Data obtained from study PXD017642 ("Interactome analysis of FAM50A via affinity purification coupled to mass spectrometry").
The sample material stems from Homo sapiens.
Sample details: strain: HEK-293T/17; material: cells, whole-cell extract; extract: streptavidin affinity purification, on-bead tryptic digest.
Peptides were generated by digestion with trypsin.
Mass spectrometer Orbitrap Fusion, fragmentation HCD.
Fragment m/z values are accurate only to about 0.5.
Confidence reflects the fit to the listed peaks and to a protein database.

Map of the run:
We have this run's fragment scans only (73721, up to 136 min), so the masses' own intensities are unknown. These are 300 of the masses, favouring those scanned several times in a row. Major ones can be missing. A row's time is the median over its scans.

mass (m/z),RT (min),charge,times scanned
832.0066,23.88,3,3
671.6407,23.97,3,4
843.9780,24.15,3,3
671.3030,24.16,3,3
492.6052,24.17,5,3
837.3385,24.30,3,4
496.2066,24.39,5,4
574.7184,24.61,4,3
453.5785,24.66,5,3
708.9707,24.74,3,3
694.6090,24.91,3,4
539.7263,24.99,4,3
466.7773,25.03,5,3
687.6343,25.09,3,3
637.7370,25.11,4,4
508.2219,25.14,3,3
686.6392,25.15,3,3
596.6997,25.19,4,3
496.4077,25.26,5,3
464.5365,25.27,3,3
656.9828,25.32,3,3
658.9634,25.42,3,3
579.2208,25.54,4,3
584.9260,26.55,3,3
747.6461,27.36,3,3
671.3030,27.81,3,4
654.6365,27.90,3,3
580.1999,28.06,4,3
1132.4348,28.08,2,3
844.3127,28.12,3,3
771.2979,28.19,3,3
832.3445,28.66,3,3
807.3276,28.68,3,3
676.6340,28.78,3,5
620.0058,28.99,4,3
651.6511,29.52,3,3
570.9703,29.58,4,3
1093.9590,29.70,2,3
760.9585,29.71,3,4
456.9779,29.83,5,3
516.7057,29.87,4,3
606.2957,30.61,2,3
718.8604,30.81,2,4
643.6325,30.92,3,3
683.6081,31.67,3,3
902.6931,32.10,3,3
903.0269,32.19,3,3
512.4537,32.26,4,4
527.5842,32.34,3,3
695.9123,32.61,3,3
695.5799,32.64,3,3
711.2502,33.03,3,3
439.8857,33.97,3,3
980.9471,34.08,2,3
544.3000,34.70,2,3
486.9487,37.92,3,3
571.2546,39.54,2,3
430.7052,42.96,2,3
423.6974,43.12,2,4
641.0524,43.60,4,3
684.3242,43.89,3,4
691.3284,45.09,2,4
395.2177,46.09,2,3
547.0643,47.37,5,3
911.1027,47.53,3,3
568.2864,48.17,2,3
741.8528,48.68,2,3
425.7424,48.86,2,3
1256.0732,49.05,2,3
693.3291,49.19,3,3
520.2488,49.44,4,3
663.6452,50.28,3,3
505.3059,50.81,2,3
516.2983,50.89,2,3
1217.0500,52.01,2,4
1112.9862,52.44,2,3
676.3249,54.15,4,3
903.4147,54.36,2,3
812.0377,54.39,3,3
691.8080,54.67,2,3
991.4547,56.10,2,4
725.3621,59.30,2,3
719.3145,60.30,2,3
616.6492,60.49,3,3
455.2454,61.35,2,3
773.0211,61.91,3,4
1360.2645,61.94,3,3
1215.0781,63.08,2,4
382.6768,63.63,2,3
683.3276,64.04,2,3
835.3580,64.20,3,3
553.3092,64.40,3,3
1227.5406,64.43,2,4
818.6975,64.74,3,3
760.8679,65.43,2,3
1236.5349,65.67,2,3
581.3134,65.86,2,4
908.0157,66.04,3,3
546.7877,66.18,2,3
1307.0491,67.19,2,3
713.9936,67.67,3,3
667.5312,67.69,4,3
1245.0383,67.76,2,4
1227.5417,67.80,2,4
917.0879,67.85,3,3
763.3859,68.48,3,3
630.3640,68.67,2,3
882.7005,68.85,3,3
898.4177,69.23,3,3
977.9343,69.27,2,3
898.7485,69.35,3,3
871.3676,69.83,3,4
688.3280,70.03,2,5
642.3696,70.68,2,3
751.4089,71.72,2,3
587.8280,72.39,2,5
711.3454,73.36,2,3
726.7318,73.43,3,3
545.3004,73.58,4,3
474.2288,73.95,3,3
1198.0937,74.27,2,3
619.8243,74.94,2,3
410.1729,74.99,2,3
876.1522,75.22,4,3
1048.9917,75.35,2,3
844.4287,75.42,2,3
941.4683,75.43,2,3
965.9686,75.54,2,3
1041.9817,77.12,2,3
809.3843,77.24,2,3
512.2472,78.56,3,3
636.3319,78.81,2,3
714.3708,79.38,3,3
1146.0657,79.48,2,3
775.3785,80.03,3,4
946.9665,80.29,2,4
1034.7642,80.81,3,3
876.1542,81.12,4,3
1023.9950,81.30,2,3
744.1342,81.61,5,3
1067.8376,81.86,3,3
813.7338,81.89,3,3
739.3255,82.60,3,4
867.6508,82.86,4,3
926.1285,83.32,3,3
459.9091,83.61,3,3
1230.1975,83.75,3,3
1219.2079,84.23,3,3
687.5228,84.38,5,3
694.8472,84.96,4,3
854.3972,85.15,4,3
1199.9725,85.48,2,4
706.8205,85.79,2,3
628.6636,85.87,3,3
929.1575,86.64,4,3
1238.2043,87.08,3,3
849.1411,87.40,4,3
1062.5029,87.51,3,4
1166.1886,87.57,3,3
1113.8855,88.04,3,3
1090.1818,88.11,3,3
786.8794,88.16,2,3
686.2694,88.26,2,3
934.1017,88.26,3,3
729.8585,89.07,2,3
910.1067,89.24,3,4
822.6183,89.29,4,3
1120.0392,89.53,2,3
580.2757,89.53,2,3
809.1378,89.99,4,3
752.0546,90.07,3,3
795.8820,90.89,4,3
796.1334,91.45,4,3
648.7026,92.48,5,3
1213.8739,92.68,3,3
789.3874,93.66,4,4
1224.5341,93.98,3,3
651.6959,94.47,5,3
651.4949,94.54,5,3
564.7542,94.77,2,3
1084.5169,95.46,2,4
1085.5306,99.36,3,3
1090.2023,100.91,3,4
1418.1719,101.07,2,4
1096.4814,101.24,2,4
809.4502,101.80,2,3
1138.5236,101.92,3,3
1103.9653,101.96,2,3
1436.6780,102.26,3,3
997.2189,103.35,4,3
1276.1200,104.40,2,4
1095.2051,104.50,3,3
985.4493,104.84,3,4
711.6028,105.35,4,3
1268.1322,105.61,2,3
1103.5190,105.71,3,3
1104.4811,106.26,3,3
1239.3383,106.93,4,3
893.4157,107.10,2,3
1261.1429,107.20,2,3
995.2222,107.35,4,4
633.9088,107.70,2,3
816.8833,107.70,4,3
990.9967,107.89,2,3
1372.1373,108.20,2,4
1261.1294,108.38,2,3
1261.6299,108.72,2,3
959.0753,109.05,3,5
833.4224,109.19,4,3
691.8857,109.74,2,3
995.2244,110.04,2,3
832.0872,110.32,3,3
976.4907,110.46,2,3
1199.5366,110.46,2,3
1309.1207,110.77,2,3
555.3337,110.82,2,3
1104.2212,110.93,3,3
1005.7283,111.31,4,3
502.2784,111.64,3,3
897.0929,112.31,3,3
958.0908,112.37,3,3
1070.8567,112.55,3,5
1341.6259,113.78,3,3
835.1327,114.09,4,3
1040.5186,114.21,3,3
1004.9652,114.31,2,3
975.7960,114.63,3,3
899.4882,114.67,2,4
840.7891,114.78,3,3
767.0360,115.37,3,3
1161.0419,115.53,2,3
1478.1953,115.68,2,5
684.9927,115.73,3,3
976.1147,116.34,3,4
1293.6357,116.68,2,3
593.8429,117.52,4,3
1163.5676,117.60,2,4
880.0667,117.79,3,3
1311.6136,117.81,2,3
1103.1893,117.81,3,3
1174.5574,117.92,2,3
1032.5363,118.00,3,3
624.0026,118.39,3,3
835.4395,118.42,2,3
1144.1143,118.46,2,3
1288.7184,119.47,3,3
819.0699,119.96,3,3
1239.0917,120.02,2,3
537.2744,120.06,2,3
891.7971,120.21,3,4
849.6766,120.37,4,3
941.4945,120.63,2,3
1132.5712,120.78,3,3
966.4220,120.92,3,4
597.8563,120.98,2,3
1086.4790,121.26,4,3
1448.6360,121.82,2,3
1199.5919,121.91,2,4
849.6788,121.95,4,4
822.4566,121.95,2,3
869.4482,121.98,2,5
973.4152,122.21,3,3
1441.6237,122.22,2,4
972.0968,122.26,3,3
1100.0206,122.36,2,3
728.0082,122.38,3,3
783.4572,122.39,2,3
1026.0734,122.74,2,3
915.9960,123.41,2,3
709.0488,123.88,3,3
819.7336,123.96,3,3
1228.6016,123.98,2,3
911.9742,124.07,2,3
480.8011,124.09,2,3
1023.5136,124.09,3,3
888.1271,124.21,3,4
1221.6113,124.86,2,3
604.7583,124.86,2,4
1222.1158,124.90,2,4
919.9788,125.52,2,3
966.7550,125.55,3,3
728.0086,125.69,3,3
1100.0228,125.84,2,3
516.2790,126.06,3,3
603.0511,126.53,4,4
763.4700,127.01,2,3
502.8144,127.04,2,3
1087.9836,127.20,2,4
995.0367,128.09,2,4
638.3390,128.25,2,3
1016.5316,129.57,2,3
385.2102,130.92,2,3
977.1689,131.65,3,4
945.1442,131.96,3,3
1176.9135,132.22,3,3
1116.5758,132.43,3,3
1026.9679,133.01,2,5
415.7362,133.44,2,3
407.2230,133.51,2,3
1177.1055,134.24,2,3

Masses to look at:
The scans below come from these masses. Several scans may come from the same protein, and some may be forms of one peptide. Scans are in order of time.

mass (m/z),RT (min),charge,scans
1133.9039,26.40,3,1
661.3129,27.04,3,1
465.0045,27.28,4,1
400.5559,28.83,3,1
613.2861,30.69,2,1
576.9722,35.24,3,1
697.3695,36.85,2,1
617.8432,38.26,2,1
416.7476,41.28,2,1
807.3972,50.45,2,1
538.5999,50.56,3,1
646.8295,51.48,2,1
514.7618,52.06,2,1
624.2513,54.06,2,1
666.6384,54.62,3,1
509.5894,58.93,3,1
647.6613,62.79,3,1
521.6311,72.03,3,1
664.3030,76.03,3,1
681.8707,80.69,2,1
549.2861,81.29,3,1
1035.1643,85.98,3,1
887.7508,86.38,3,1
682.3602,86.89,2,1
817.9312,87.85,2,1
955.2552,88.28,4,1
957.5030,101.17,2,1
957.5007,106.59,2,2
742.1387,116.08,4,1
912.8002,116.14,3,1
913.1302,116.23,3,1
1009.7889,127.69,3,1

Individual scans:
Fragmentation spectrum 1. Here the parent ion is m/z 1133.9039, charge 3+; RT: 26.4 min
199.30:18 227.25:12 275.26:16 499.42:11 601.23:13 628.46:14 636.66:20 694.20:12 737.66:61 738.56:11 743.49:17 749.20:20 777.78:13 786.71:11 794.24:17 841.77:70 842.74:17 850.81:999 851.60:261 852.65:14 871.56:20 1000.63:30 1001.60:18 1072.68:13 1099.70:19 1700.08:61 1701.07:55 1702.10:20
Fragment annotation: no assignments
Assignment: none found

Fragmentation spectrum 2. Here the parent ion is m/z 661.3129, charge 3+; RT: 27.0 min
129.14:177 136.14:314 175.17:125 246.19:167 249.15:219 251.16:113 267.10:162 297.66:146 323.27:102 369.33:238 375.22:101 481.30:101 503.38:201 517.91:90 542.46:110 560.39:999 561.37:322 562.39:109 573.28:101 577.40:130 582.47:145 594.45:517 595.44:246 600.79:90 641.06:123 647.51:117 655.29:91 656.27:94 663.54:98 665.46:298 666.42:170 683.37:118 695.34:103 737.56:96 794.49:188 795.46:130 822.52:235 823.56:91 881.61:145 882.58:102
Fragment annotation:
175.17: y1+ +R
369.33: y3+ +PP
594.45: y5+ +PQ
665.46: y6+ +A
794.49: y7+ +E
881.61: y8+ +S
129.14: b2++ +QK
577.40: y5-NH3+
641.06: y13-H2O++
542.46: b12-H2O++
595.44: y5+ M+1
882.58: y8+ M+1
Assignment: QKTPGN[Deamidated]GDGGSTSEAPQPPR
Assignment confidence: doubtful, 35%
Other contenders: none close

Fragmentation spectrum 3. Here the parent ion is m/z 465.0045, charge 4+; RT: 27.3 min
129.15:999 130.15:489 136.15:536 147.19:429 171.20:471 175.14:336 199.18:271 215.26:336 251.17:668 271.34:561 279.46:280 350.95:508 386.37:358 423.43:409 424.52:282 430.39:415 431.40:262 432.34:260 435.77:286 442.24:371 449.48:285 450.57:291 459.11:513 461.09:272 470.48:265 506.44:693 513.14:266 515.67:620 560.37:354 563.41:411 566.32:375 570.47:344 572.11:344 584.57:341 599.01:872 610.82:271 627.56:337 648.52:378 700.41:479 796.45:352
Fragment annotation:
147.19: y1+ +K
563.41: y5+
700.41: y6+ +H
450.57: y8++ +TV
515.67: y9++ +E
572.11: y10++ +I
129.15: y1-H2O+ or b2++
470.48: b8-H2O++ or b4-NH3+
Assignment: KKTEVEIETVHVSTEK
Assignment confidence: confident, 98%
Other contenders: none close

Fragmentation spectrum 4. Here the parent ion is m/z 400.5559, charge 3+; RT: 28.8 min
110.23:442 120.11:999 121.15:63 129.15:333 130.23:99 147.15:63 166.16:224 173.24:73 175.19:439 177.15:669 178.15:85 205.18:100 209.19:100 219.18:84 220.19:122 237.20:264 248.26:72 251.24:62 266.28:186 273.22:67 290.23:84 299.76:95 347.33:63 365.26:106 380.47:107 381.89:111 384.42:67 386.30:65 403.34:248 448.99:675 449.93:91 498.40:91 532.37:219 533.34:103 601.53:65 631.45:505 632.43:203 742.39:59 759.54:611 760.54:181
Fragment annotation:
175.19: y1+ +R
290.23: y2+ +D
403.34: y3+ +L
532.37: y4+ +E
631.45: y5+ +V
759.54: y6+ +K
380.47: y6++
448.99: y7++ +H
299.76: y7+++
498.40: y8++ +V
381.89: y9+++ +F
205.18: b2+ +GF
273.22: y2-NH3+
386.30: y3-NH3+
177.15: a2+
110.23: H immonium
120.11: F immonium
533.34: y4+ M+1
632.43: y5+ M+1
760.54: y6+ M+1
Assignment: GFVHKVELDR
Assignment confidence: confident, 99%
Other contenders: none close

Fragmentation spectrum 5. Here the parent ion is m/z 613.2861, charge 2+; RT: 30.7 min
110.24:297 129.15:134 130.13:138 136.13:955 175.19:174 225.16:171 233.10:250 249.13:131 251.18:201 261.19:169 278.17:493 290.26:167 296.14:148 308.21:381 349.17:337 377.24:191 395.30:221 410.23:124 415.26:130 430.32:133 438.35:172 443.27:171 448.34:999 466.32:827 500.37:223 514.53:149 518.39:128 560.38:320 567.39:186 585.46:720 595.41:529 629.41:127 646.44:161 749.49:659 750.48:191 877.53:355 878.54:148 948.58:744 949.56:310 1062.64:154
Fragment annotation:
175.19: y1+ +R
518.39: y4+ +ETI
646.44: y5+ +Q
749.49: y6+ +C
877.53: y7+ +Q
948.58: y8+ +A
1062.64: y9+ +N
278.17: b2+ +YN
349.17: b3+ +A
500.37: y4-H2O+
629.41: y5-NH3+
430.32: y7-H2O++
261.19: b2-NH3+
750.48: y6+ M+1
878.54: y7+ M+1
949.56: y8+ M+1
Assignment: YNAQCQETIR
Assignment confidence: fairly confident, 90%
Other contenders: none close

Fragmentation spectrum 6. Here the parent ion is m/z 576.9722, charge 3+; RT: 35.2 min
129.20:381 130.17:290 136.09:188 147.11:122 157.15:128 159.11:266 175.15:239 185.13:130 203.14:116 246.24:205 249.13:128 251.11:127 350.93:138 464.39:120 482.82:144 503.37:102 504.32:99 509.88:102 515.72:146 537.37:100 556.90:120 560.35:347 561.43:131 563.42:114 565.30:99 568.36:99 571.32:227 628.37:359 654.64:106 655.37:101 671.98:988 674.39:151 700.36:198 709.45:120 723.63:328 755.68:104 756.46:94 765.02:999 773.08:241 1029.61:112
Fragment annotation:
147.11: y1+ +K
464.39: y4+ +STE
563.42: y5+ +V
129.20: y1-H2O+
350.93: b6++ or y6++
515.72: y9++ or b9++
700.36: y6+ or b6+
1029.61: y9+ or b9+
Assignment: KTEVEIETVHVSTEK
Assignment confidence: fairly confident, 90%
Other contenders: none close

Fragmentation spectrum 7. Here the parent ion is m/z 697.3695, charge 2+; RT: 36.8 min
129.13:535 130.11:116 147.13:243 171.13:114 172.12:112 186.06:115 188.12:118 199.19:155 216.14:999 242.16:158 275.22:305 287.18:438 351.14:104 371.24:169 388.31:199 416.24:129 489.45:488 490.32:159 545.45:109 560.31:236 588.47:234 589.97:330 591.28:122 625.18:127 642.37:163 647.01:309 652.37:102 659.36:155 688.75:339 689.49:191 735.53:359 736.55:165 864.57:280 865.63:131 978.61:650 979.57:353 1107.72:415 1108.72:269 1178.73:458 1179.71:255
Fragment annotation:
147.13: y1+ +K
275.22: y2+ +K
388.31: y3+ +I
489.45: y4+ +T
588.47: y5+ +V
735.53: y6+ +F
864.57: y7+ +E
978.61: y8+ +N
1107.72: y9+ +E
1178.73: y10+ +A
589.97: y10++
647.01: y11++ +N
216.14: b2+ +TN
287.18: b3+ +A
416.24: b4+ +E
659.36: b6+ +NE
129.13: y1-H2O+
371.24: y3-NH3+
545.45: y9-H2O++
199.19: b2-NH3+
642.37: b6-NH3+
188.12: a2+
688.75: precursor-H2O++
490.32: y4+ M+1
736.55: y6+ M+1
865.63: y7+ M+1
979.57: y8+ M+1
1108.72: y9+ M+1
1179.71: y10+ M+1
Assignment: TNAENEFVTIKK
Assignment confidence: confident, 99%
Other contenders: none close

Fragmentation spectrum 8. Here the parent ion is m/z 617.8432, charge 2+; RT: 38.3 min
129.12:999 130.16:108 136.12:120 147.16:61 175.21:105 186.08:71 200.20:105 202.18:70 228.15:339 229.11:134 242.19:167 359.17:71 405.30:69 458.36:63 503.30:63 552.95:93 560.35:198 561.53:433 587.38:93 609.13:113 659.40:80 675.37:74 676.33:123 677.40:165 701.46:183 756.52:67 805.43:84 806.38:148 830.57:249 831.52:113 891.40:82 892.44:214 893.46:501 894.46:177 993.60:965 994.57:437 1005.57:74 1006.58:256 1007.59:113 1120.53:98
Fragment annotation:
147.16: y1+ +K
129.12: y1-H2O+
609.13: precursor-H2O++
Assignment: KGGPGSTLSFVGK
Assignment confidence: tentative, 55%
Other contenders: none close

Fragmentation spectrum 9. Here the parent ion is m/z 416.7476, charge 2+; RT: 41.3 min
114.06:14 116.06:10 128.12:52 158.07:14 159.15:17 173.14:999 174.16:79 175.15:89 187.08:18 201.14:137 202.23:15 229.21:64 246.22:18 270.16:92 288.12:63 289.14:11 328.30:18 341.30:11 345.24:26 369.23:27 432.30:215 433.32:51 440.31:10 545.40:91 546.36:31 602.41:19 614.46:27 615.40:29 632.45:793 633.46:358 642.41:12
Fragment annotation:
175.15: y1+ +R
246.22: y2+ +A
345.24: y3+ +V
432.30: y4+ +S
545.40: y5+ +I
632.45: y6+ +S
201.14: b2+ +SI
288.12: b3+ +S
229.21: y2-NH3+
614.46: y6-H2O+
615.40: y6-NH3+
270.16: b3-H2O+
173.14: a2+
433.32: y4+ M+1
546.36: y5+ M+1
633.46: y6+ M+1
Assignment: SISISVAR
Assignment confidence: fairly confident, 95%
Other contenders: none close

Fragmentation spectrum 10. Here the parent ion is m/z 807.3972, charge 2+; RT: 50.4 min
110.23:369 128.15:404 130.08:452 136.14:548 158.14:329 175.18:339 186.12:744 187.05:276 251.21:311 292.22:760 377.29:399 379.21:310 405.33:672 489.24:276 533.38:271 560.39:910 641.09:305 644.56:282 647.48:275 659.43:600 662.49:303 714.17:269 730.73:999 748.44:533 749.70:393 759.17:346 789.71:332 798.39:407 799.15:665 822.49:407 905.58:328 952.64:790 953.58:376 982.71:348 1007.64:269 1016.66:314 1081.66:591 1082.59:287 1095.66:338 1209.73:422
Fragment annotation:
175.18: y1+ +R
489.24: y4+ +VTN
748.44: y7+ +GCV
952.64: y9+ +GF
1081.66: y10+ +E
1209.73: y11+ +Q
730.73: y13++ +HL
759.17: y14++ +G
292.22: b3+ +PGH
405.33: b4+ +L
533.38: b5+ +Q
662.49: b6+ +E
644.56: b6-H2O+
377.29: a4+
798.39: precursor-H2O++
110.23: H immonium
953.58: y9+ M+1
1082.59: y10+ M+1
Assignment: PGHLQEGFGCVVTNR
Assignment confidence: fairly confident, 90%
Other contenders: none close

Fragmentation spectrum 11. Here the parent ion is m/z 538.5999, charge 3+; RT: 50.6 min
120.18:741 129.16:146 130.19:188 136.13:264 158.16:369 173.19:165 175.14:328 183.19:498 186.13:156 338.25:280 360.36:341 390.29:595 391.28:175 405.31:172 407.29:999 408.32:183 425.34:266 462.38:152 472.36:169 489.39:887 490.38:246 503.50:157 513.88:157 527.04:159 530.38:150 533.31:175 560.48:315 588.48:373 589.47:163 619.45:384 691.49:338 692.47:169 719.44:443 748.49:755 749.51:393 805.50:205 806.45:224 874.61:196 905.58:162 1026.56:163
The same neutral mass as scan 10, at another charge and at about the same time. Recurring here: that scan's b4+, b5+, y1+, y4+ and y7+.
Fragment annotation:
175.14: y1+ +R
390.29: y3+ +TN
489.39: y4+ +V
588.48: y5+ +V
691.49: y6+ +C
748.49: y7+ +G
405.31: b4+
533.31: b5+ +Q
719.44: b7+ +EG
360.36: b7++
462.38: b9++ +FG
1026.56: b10+ +C
513.88: b10++
472.36: y4-NH3+
120.18: F immonium
391.28: y3+ M+1
490.38: y4+ M+1
589.47: y5+ M+1
692.47: y6+ M+1
749.51: y7+ M+1
Assignment: PGHLQEGFGCVVTNR
Assignment confidence: fairly confident, 90%
Other contenders: none close

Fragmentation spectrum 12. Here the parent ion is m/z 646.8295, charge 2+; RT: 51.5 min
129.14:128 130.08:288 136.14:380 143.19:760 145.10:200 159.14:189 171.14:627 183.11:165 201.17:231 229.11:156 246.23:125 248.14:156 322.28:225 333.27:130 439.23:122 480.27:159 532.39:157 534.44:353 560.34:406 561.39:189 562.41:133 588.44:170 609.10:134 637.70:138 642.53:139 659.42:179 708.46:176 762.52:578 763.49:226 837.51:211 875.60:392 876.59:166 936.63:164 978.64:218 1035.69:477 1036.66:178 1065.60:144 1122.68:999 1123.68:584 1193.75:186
Fragment annotation:
246.23: y2+ +VK
333.27: y3+ +S
534.44: y5+ +NS
762.52: y7+ +DI
875.60: y8+ +L
978.64: y9+ +C
1035.69: y10+ +G
1122.68: y11+ +S
1193.75: y12+ +A
171.14: b2+ +VA
129.14: y1-H2O+
588.44: y12-H2O++
143.19: a2+
763.49: y7+ M+1
876.59: y8+ M+1
1036.66: y10+ M+1
1123.68: y11+ M+1
Assignment: VASGCLDINSSVK
Assignment confidence: fairly confident, 90%
Other contenders: none close

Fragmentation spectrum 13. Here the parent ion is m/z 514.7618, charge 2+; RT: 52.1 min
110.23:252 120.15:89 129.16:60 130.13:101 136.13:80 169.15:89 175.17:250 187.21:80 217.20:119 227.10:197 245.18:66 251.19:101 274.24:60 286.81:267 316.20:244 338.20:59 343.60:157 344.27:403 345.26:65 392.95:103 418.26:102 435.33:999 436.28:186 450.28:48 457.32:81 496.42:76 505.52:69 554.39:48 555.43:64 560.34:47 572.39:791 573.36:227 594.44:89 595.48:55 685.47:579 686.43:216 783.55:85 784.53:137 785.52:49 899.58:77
Fragment annotation:
175.17: y1+ +R
457.32: y4+ +NPA
572.39: b6+
286.81: b6++
686.43: b7+ +N
783.55: b8+ +P
227.10: b2-NH3+
555.43: b6-NH3+
573.36: b6+ M+1
Assignment: KDSGSPNPAR
Assignment confidence: confident, 98%
Other contenders: none close

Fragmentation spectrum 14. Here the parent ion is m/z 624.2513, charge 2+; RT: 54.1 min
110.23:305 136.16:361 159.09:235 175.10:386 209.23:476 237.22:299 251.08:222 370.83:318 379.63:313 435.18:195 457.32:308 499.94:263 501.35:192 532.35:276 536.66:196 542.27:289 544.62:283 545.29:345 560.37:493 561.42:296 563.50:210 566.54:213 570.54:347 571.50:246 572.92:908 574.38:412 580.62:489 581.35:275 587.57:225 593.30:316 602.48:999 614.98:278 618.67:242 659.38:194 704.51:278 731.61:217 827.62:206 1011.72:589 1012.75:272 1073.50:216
Fragment annotation: no assignments
Assignment: unassigned

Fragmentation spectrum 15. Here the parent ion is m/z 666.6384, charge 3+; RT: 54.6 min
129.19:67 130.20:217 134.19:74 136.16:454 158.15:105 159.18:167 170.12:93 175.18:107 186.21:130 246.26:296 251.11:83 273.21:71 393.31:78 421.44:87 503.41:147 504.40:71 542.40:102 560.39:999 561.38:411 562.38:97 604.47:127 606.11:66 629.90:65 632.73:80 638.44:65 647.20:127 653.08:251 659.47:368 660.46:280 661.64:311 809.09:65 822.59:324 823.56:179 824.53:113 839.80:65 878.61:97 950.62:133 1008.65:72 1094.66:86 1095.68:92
Fragment annotation: no assignments
Assignment: no confident match

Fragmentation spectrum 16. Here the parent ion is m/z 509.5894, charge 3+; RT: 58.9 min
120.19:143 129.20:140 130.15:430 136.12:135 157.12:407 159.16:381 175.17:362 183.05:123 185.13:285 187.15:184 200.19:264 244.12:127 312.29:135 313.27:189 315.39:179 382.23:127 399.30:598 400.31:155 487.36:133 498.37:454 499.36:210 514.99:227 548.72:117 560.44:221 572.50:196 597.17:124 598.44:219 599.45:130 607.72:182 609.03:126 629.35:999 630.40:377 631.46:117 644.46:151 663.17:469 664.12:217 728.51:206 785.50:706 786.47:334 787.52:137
Fragment annotation:
175.17: y1+ +R
312.29: y2+ +H
399.30: y3+ +S
200.19: y3++
498.37: y4+ +V
629.35: y5+ +M
315.39: y5++
728.51: y6+ +V
785.50: y7+ +G
514.99: y9++ +GW
572.50: y10++ +N[Deamidated]
185.13: b2+ +LA
313.27: b3+ +Q
157.12: a2+ or y1-H2O+
382.23: y3-NH3+ or y10+++
159.16: W immonium
630.40: y5+ M+1
786.47: y7+ M+1
Assignment: LAQAN[Deamidated]GWGVMVSHR
Assignment confidence: fairly confident, 90%
Other contenders: none close

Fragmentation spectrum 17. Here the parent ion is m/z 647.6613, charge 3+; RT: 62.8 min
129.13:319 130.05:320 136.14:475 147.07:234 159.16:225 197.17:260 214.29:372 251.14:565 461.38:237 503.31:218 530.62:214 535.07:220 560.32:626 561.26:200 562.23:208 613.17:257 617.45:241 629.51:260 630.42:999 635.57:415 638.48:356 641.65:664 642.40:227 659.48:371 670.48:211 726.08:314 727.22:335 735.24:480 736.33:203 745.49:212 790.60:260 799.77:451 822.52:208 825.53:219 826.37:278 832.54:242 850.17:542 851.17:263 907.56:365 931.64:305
Fragment annotation: no assignments
Assignment: unidentified

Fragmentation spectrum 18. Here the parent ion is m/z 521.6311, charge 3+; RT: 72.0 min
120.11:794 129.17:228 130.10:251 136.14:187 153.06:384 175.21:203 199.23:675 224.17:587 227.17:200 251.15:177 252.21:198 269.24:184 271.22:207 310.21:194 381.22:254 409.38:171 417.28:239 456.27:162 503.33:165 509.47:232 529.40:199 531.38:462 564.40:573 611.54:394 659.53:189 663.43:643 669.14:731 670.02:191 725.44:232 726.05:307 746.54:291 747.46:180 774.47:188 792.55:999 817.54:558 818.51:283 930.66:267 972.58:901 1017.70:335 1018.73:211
Fragment annotation:
531.38: y5+
659.53: y6+ +K
930.66: y9+ +LAS
1017.70: y10+ +S
509.47: y10++
611.54: y12++ +GF
669.14: y13++ +D
725.44: y14++ +L
227.17: b2+ +IL
129.17: y1-H2O+
130.10: y1-NH3+
417.28: y4-NH3+
381.22: b4-H2O+
199.23: a2+
409.38: y8++ or b8++
746.54: y7+ or b7+
817.54: y8+ or b8+
120.11: F immonium
1018.73: y10+ M+1
Assignment: ILDGFSLASKPLSSK
Assignment confidence: confident, 99%
Other contenders: none close

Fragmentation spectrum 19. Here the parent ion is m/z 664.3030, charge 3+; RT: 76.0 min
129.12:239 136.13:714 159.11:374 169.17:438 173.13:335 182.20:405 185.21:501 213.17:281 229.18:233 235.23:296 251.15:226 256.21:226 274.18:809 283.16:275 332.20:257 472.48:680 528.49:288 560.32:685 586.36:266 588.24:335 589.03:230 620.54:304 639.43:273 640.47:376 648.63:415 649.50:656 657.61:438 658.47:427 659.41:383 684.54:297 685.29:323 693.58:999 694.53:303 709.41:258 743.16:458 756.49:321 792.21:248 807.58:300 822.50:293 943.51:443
Fragment annotation:
274.18: y3+ +PAS
235.23: b2+ +HP
943.51: b8+
472.48: b8++
657.61: b12++
693.58: b13++ +A
743.16: b14++ +V
807.58: b15++ +E
256.21: y3-H2O+
684.54: b13-H2O++
Assignment: HPHDIIDDINSGAVECPAS at M+1
Assignment confidence: leaning, 75%
Other contenders: HPHDIIDDIN[+0.9840]SGAVECPAS, doubtful, 15%
Either deamidation, or the instrument picked a heavier isotope.

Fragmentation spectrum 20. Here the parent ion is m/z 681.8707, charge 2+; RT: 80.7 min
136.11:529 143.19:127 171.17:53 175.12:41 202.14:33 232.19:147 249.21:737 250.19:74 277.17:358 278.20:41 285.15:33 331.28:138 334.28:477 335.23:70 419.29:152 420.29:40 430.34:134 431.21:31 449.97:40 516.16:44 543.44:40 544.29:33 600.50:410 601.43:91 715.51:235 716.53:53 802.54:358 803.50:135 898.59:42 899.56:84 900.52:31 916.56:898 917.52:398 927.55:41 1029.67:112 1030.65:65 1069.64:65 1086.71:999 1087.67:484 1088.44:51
Fragment annotation:
175.12: y1+ +R
232.19: y2+ +G
331.28: y3+ +V
430.34: y4+ +V
600.50: y6+ +GL
715.51: y7+ +D
802.54: y8+ +S
916.56: y9+ +N
1029.67: y10+ +I
1086.71: y11+ +G
277.17: b2+ +YL
334.28: b3+ +G
898.59: y9-H2O+
899.56: y9-NH3+
449.97: y9-H2O++
1069.64: y11-NH3+
249.21: a2+
419.29: a4+
431.21: y4+ M+1
601.43: y6+ M+1
716.53: y7+ M+1
803.50: y8+ M+1
900.52: y9-NH3+ M+1
917.52: y9+ M+1
1030.65: y10+ M+1
1087.67: y11+ M+1
Assignment: YLGINSDGLVVGR
Assignment confidence: confident, 99%
Other contenders: none close

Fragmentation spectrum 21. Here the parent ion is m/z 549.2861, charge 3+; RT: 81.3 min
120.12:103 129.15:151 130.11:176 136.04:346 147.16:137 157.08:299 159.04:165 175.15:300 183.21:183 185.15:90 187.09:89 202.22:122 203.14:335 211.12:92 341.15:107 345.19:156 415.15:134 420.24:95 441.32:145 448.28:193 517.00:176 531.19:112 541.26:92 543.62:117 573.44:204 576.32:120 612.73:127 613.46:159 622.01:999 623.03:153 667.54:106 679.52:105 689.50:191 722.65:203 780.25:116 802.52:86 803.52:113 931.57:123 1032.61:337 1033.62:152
Fragment annotation:
147.16: y1+ +K
448.28: y4+ +CPT
576.32: y5+ +K
689.50: y6+ +L
802.52: y7+ +I
931.57: y8+ +E
1032.61: y9+ +T
517.00: y9++
573.44: y10++ +L
622.01: y11++ +P
415.15: y11+++
722.65: y13++ +SN
780.25: y14++ +D
203.14: b2+ +SD
129.15: y1-H2O+
130.11: y1-NH3+
185.15: b2-H2O+
175.15: a2+
543.62: precursor-H2O+++
1033.62: y9+ M+1
Assignment: SDSNPLTEILKCPTK
Assignment confidence: fairly confident, 90%
Other contenders: none close

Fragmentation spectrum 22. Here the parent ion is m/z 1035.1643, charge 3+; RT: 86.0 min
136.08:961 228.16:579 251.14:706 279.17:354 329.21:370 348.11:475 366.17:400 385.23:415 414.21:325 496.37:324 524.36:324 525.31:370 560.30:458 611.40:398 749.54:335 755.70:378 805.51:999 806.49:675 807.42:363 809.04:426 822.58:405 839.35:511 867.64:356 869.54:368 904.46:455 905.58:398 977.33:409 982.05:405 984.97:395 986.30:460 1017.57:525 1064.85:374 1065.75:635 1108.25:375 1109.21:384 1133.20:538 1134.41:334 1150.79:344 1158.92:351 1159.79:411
Fragment annotation: no assignments
Assignment: unassigned

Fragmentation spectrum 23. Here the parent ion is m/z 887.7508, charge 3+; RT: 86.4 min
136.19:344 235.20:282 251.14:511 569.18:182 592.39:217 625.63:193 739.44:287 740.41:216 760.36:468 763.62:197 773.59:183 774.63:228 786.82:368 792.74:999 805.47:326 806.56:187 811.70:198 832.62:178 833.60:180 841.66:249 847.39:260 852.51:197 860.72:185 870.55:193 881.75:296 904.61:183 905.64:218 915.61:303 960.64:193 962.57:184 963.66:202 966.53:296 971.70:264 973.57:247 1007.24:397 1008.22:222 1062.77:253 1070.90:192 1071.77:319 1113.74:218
Fragment annotation:
592.39: y6+
739.44: y7+ +F
852.51: y8+ +L
966.53: y9+ +N
1113.74: y10+ +F
841.66: y16++
971.70: y18++ +LF
1007.24: y19++ +A
1070.90: y20++ +Q
760.36: y21+++ +H
792.74: y22+++ +P
832.62: b8+
774.63: b15++
962.57: b9-NH3+ or y18-H2O++
881.75: precursor-H2O+++
Assignment: GLDPHQALFGTSGEHFNLFSGGSER at M+1
Assignment confidence: tentative, 50%
Other contenders: GLDPHQ[Deamidated]ALFGTSGEHFNLFSGGSER, doubtful, 15%

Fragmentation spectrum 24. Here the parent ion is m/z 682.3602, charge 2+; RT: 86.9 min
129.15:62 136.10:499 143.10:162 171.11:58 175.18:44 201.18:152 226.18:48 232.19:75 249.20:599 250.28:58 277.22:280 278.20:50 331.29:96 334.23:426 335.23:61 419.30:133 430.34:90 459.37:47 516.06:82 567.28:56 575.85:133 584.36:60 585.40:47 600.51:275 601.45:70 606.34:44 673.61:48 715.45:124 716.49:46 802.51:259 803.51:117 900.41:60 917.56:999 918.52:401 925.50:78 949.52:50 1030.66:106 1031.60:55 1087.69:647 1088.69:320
Relative to scan 20, this peptide measures about 0.98 Da heavier. Recurring here: that scan's b3+, y1+, y2+, y3+, y4+, y6+, y7+ and y8+.
Fragment annotation:
175.18: y1+ +R
232.19: y2+ +G
331.29: y3+ +V
430.34: y4+ +V
600.51: y6+ +GL
715.45: y7+ +D
802.51: y8+ +S
917.56: y9+ +N[Deamidated]
459.37: y9++
1030.66: y10+ +I
516.06: y10++
1087.69: y11+ +G
277.22: b2+ +YL
334.23: b3+ +G
900.41: y9-NH3+
249.20: a2+
419.30: a4+
673.61: precursor-H2O++
601.45: y6+ M+1
716.49: y7+ M+1
803.51: y8+ M+1
918.52: y9+ M+1
1031.60: y10+ M+1
1088.69: y11+ M+1
Assignment: YLGIN[Deamidated]SDGLVVGR
Assignment confidence: fairly confident, 90%
Other contenders: none close

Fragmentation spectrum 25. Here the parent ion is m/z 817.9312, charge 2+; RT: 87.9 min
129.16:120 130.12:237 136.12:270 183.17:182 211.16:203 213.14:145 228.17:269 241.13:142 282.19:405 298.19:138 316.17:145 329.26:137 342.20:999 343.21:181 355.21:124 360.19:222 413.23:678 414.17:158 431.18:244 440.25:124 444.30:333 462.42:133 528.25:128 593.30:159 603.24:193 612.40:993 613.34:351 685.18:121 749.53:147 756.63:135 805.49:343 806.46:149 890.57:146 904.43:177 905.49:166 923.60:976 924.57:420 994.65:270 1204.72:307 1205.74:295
Fragment annotation:
444.30: y4+
612.40: y6+ +PA
923.60: y9+ +PTI
462.42: y9++
994.65: y10+ +A
1204.72: y12+ +PL
603.24: y12++
130.12: b1+ +[Acetyl]-S
360.19: b3+ +ET
431.18: b4+ +A
528.25: b5+ +P
129.16: y1-H2O+
329.26: y3-H2O+
241.13: b2-H2O+
342.20: b3-H2O+
413.23: b4-H2O+
414.17: b4-H2O+ M+1
613.34: y6+ M+1
924.57: y9+ M+1
1205.74: y12+ M+1
Assignment: [Acetyl]-SETAPLAPTIPAPAEK
Assignment confidence: fairly confident, 95%
Other contenders: none close

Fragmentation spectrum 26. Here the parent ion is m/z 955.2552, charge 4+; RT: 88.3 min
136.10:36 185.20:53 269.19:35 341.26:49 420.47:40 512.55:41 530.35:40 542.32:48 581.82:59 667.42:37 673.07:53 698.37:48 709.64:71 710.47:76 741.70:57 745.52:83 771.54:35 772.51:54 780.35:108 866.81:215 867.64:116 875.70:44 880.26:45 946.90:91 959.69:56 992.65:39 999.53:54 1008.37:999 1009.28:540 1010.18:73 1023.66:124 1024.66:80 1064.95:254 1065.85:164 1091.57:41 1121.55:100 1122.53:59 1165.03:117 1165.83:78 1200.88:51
Fragment annotation:
866.81: y16++
1008.37: y19++ +PSV
1064.95: y20++ +L
1121.55: y21++ +L
1165.03: y22++ +S
1200.88: y23++ +A
341.26: b3+ +VIQ
542.32: b5+ +NS
772.51: b7+ +TE
1091.57: b10+ +CTD
745.52: b14++
999.53: y19-H2O++
185.20: a2+
Assignment: VIQNSTECTDAQQASLLPSVPALKGEIPSPQ[+0.9840]LTRPK
Assignment confidence: doubtful, 20%
Other contenders: VIQNSTECTDAQQASLLPSVPALKGEIPSPQLTRPK at M+1, doubtful, 15%; VIQNSTECTDAQ[+0.9840]QASLLPSVPALKGEIPSPQLTRPK, doubtful, 10%; VIQNSTECTDAQQ[+0.9840]ASLLPSVPALKGEIPSPQLTRPK, doubtful, 10%

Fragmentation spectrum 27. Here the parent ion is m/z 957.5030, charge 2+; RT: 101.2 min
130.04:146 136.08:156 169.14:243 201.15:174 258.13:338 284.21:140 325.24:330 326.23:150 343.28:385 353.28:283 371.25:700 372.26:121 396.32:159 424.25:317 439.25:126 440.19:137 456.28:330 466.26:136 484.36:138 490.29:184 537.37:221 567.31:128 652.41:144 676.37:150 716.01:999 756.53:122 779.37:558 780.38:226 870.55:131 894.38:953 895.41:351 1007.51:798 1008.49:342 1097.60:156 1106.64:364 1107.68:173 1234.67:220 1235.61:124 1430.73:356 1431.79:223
Fragment annotation:
490.29: y5+
676.37: y7+ +AD
779.37: y8+ +C
894.38: y9+ +N[+0.9840]
1007.51: y10+ +I
1106.64: y11+ +V
1234.67: y13+ +GA
1430.73: y15+ +PV
716.01: y15++
201.15: b2+ +IS
371.25: b4+ +LG
484.36: b5+ +L
130.04: y1-NH3+
258.13: y3-NH3+
353.28: b4-H2O+
466.26: b5-H2O+
343.28: a4+
456.28: a5+
652.41: a7+
372.26: b4+ M+1
780.38: y8+ M+1
895.41: y9+ M+1
1008.49: y10+ M+1
1107.68: y11+ M+1
1235.61: y13+ M+1
1431.79: y15+ M+1
Assignment: ISLGLPVGAVIN[+0.9840]CADNTGAK
Assignment confidence: fairly confident, 90%
Other contenders: none close

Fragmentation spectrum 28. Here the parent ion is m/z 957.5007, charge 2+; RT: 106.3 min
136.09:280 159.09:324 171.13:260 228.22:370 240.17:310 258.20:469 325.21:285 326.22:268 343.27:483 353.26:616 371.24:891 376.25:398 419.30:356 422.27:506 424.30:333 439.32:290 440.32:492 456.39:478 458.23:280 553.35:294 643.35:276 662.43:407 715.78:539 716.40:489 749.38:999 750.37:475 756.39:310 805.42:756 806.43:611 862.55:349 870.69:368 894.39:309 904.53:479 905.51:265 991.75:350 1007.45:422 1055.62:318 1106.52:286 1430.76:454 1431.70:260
Same precursor as scan 27, but 5 min later. A modification may sit on another residue here, which would move the fragments between the two sites. Recurring here: that scan's b4+, y9+, y10+, y11+, y15+ and y15++.
Fragment annotation:
376.25: y4+
894.39: y9+
1007.45: y10+ +I
1106.52: y11+ +V
1430.76: y15+
715.78: y15++
371.24: b4+
353.26: b4-H2O+
662.43: b7-H2O+
343.27: a4+
553.35: a6+
1431.70: y15+ M+1
Assignment: ISLGLPVGAVINCADN[+0.9840]TGAK
Assignment confidence: leaning, 70%
Other contenders: ISLGLPVGAVIN[+0.9840]CADNTGAK, doubtful, 15%
The fragments leave the site open.

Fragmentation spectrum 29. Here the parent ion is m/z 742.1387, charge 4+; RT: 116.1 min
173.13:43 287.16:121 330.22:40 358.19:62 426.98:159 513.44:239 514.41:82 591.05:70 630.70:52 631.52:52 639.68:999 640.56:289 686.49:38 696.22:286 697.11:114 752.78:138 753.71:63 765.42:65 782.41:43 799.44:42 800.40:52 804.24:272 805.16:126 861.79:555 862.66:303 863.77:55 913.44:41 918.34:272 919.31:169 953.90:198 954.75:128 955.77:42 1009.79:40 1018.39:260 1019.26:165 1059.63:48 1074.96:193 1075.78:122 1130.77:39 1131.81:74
Fragment annotation: no assignments
Assignment: none found

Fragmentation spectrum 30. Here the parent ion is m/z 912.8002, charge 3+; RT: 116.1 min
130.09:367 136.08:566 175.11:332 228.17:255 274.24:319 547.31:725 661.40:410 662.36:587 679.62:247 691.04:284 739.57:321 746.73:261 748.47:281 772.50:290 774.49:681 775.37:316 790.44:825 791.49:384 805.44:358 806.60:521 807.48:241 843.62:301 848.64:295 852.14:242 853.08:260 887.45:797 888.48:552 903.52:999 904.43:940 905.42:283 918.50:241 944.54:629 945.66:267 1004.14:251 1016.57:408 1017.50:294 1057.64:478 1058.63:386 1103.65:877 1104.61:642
Fragment annotation:
175.11: y1+ +R
274.24: y2+ +V
547.31: y5+ +SGE
662.36: y6+ +D
790.44: y7+ +Q
903.52: y8+ +L
1016.57: y9+ +L
1103.65: y10+ +S
661.40: b5+
774.49: b6+ +L
887.45: b7+ +I
944.54: b8+ +G
1057.64: b9+ +I
679.62: b12++ +QDG
772.50: y7-H2O+
852.14: b15-H2O++
136.08: Y immonium
775.37: b6+ M+1
791.49: y7+ M+1
888.48: b7+ M+1
945.66: b8+ M+1
1017.50: y9+ M+1
1058.63: b9+ M+1
1104.61: y10+ M+1
Assignment: RNDFQLIGIQDGYLSLLQDSGEVR
Assignment confidence: confident, 99%
Other contenders: none close

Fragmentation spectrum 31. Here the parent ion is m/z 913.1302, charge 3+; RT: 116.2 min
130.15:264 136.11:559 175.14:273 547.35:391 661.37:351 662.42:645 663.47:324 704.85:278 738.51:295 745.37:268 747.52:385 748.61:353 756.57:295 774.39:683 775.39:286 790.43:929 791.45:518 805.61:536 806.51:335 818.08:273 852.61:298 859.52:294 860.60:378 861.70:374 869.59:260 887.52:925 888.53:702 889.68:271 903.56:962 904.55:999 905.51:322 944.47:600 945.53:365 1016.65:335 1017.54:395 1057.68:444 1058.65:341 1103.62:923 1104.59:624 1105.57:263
Fragment annotation:
175.14: y1+ +R
547.35: y5+
662.42: y6+ +D
790.43: y7+ +Q
903.56: y8+ +L
1016.65: y9+ +L
1103.62: y10+ +S
661.37: b5+
774.39: b6+ +L
887.52: b7+ +I
944.47: b8+ +G
1057.68: b9+ +I
818.08: b14++
756.57: b6-H2O+
869.59: b7-H2O+
852.61: b15-H2O++
859.52: a7+
136.11: Y immonium
663.47: y6+ M+1
775.39: b6+ M+1
791.45: y7+ M+1
945.53: b8+ M+1
1058.65: b9+ M+1
1104.59: y10+ M+1
Assignment: RNDFQLIGIQ[Deamidated]DGYLSLLQDSGEVR
Assignment confidence: tentative, 45%
Other contenders: RNDFQLIGIQDGYLSLLQ[Deamidated]DSGEVR, doubtful, 35%; RNDFQLIGIQDGYLSLLQDSGEVR at M+1, doubtful, 10%

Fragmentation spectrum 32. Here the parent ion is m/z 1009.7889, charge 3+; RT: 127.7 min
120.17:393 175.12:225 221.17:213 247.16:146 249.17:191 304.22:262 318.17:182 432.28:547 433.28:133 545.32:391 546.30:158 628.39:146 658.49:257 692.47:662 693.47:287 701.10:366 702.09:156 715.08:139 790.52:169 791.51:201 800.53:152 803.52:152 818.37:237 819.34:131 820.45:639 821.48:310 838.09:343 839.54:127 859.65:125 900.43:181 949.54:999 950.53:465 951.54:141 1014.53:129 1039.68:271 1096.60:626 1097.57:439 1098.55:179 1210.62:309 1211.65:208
Fragment annotation:
175.12: y1+ +R
304.22: y2+ +E
432.28: y3+ +Q
545.32: y4+ +L
692.47: y5+ +F
820.45: y6+ +Q
949.54: y7+ +E
1096.60: y8+ +F
1211.65: y9+ +N[+0.9840]
800.53: y13++
249.17: b2+ +FT
818.37: b7+
1014.53: b9+ +PV
658.49: b12++ +EDG
715.08: b13++ +I
838.09: b15++ +MD
803.52: y6-NH3+
791.51: y13-H2O++
221.17: a2+
120.17: F immonium
433.28: y3+ M+1
546.30: y4+ M+1
693.47: y5+ M+1
819.34: b7+ M+1
821.48: y6+ M+1
950.53: y7+ M+1
1097.57: y8+ M+1
Assignment: FTLDCTHPVEDGIMDAAN[+0.9840]FEQFLQER
Assignment confidence: tentative, 40%
Other contenders: FTLDCTHPVEDGIMDAANFEQFLQER at M+1, doubtful, 30%; FTLDCTHPVEDGIMDAANFEQ[+0.9840]FLQER, doubtful, 5%

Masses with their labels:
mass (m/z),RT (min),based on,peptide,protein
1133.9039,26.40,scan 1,not assigned,-
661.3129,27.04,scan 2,QKTPGN[Deamidated]GDGGSTSEAPQPPR (only a guess),"MORF4L2, if the peptide is right"
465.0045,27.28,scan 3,KKTEVEIETVHVSTEK,KRCC1
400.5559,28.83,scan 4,GFVHKVELDR,MOV10
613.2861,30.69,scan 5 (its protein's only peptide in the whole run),YNAQCQETIR,MDK (rests on one peptide)
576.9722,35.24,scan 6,KTEVEIETVHVSTEK,KRCC1
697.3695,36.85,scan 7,TNAENEFVTIKK,"KRT1 (or a close relative), a contaminant"
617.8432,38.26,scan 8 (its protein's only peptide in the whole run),KGGPGSTLSFVGK (uncertain),"TRIR, if the peptide is right (rests on one peptide)"
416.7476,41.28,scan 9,SISISVAR,"KRT1 (or a close relative), a contaminant"
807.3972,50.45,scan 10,PGHLQEGFGCVVTNR,SERBP1
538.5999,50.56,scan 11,PGHLQEGFGCVVTNR,SERBP1
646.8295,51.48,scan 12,VASGCLDINSSVK,PCCB
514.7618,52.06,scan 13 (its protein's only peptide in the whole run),KDSGSPNPAR,MYC (rests on one peptide)
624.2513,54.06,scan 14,not assigned,-
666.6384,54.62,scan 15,not assigned,-
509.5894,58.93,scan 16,LAQAN[Deamidated]GWGVMVSHR,ENO1
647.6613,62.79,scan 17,not assigned,-
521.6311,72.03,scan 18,ILDGFSLASKPLSSK,GPATCH1
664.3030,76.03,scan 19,HPHDIIDDINSGAVECPAS at M+1 (uncertain),RPL12
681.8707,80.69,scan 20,YLGINSDGLVVGR,FRG1
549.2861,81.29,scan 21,SDSNPLTEILKCPTK,RBM17
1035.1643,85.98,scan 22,not assigned,-
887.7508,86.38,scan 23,GLDPHQALFGTSGEHFNLFSGGSER at M+1 (uncertain),"GPATCH1, if the peptide is right"
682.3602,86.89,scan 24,YLGIN[Deamidated]SDGLVVGR,FRG1
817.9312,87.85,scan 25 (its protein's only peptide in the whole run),[Acetyl]-SETAPLAPTIPAPAEK,H1-3 (rests on one peptide)
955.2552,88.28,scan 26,VIQNSTECTDAQQASLLPSVPALKGEIPSPQ[+0.9840]LTRPK (only a guess),"ANKHD1, if the peptide is right"
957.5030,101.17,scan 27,ISLGLPVGAVIN[+0.9840]CADNTGAK,RPL23
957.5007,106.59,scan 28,ISLGLPVGAVINCADN[+0.9840]TGAK (site uncertain),RPL23
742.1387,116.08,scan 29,not assigned,-
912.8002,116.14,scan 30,RNDFQLIGIQDGYLSLLQDSGEVR,EIF5A
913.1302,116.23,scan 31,RNDFQLIGIQ[Deamidated]DGYLSLLQDSGEVR (modification uncertain),EIF5A
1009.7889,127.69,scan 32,FTLDCTHPVEDGIMDAAN[+0.9840]FEQFLQER (only a guess),"RPL22, if the peptide is right"

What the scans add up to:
- Scans 3 and 6: 2 peptides of Lysine-rich coiled-coil protein 1 (KRCC1, Q9NPI7). These scans cover residues 198-213 of its 259 residues.
- Scans 7 and 9: 2 peptides of Keratin, type II cytoskeletal 1 (KRT1, P04264), a common contaminant. These scans cover residues 75-82 and 278-289 of its 644 residues.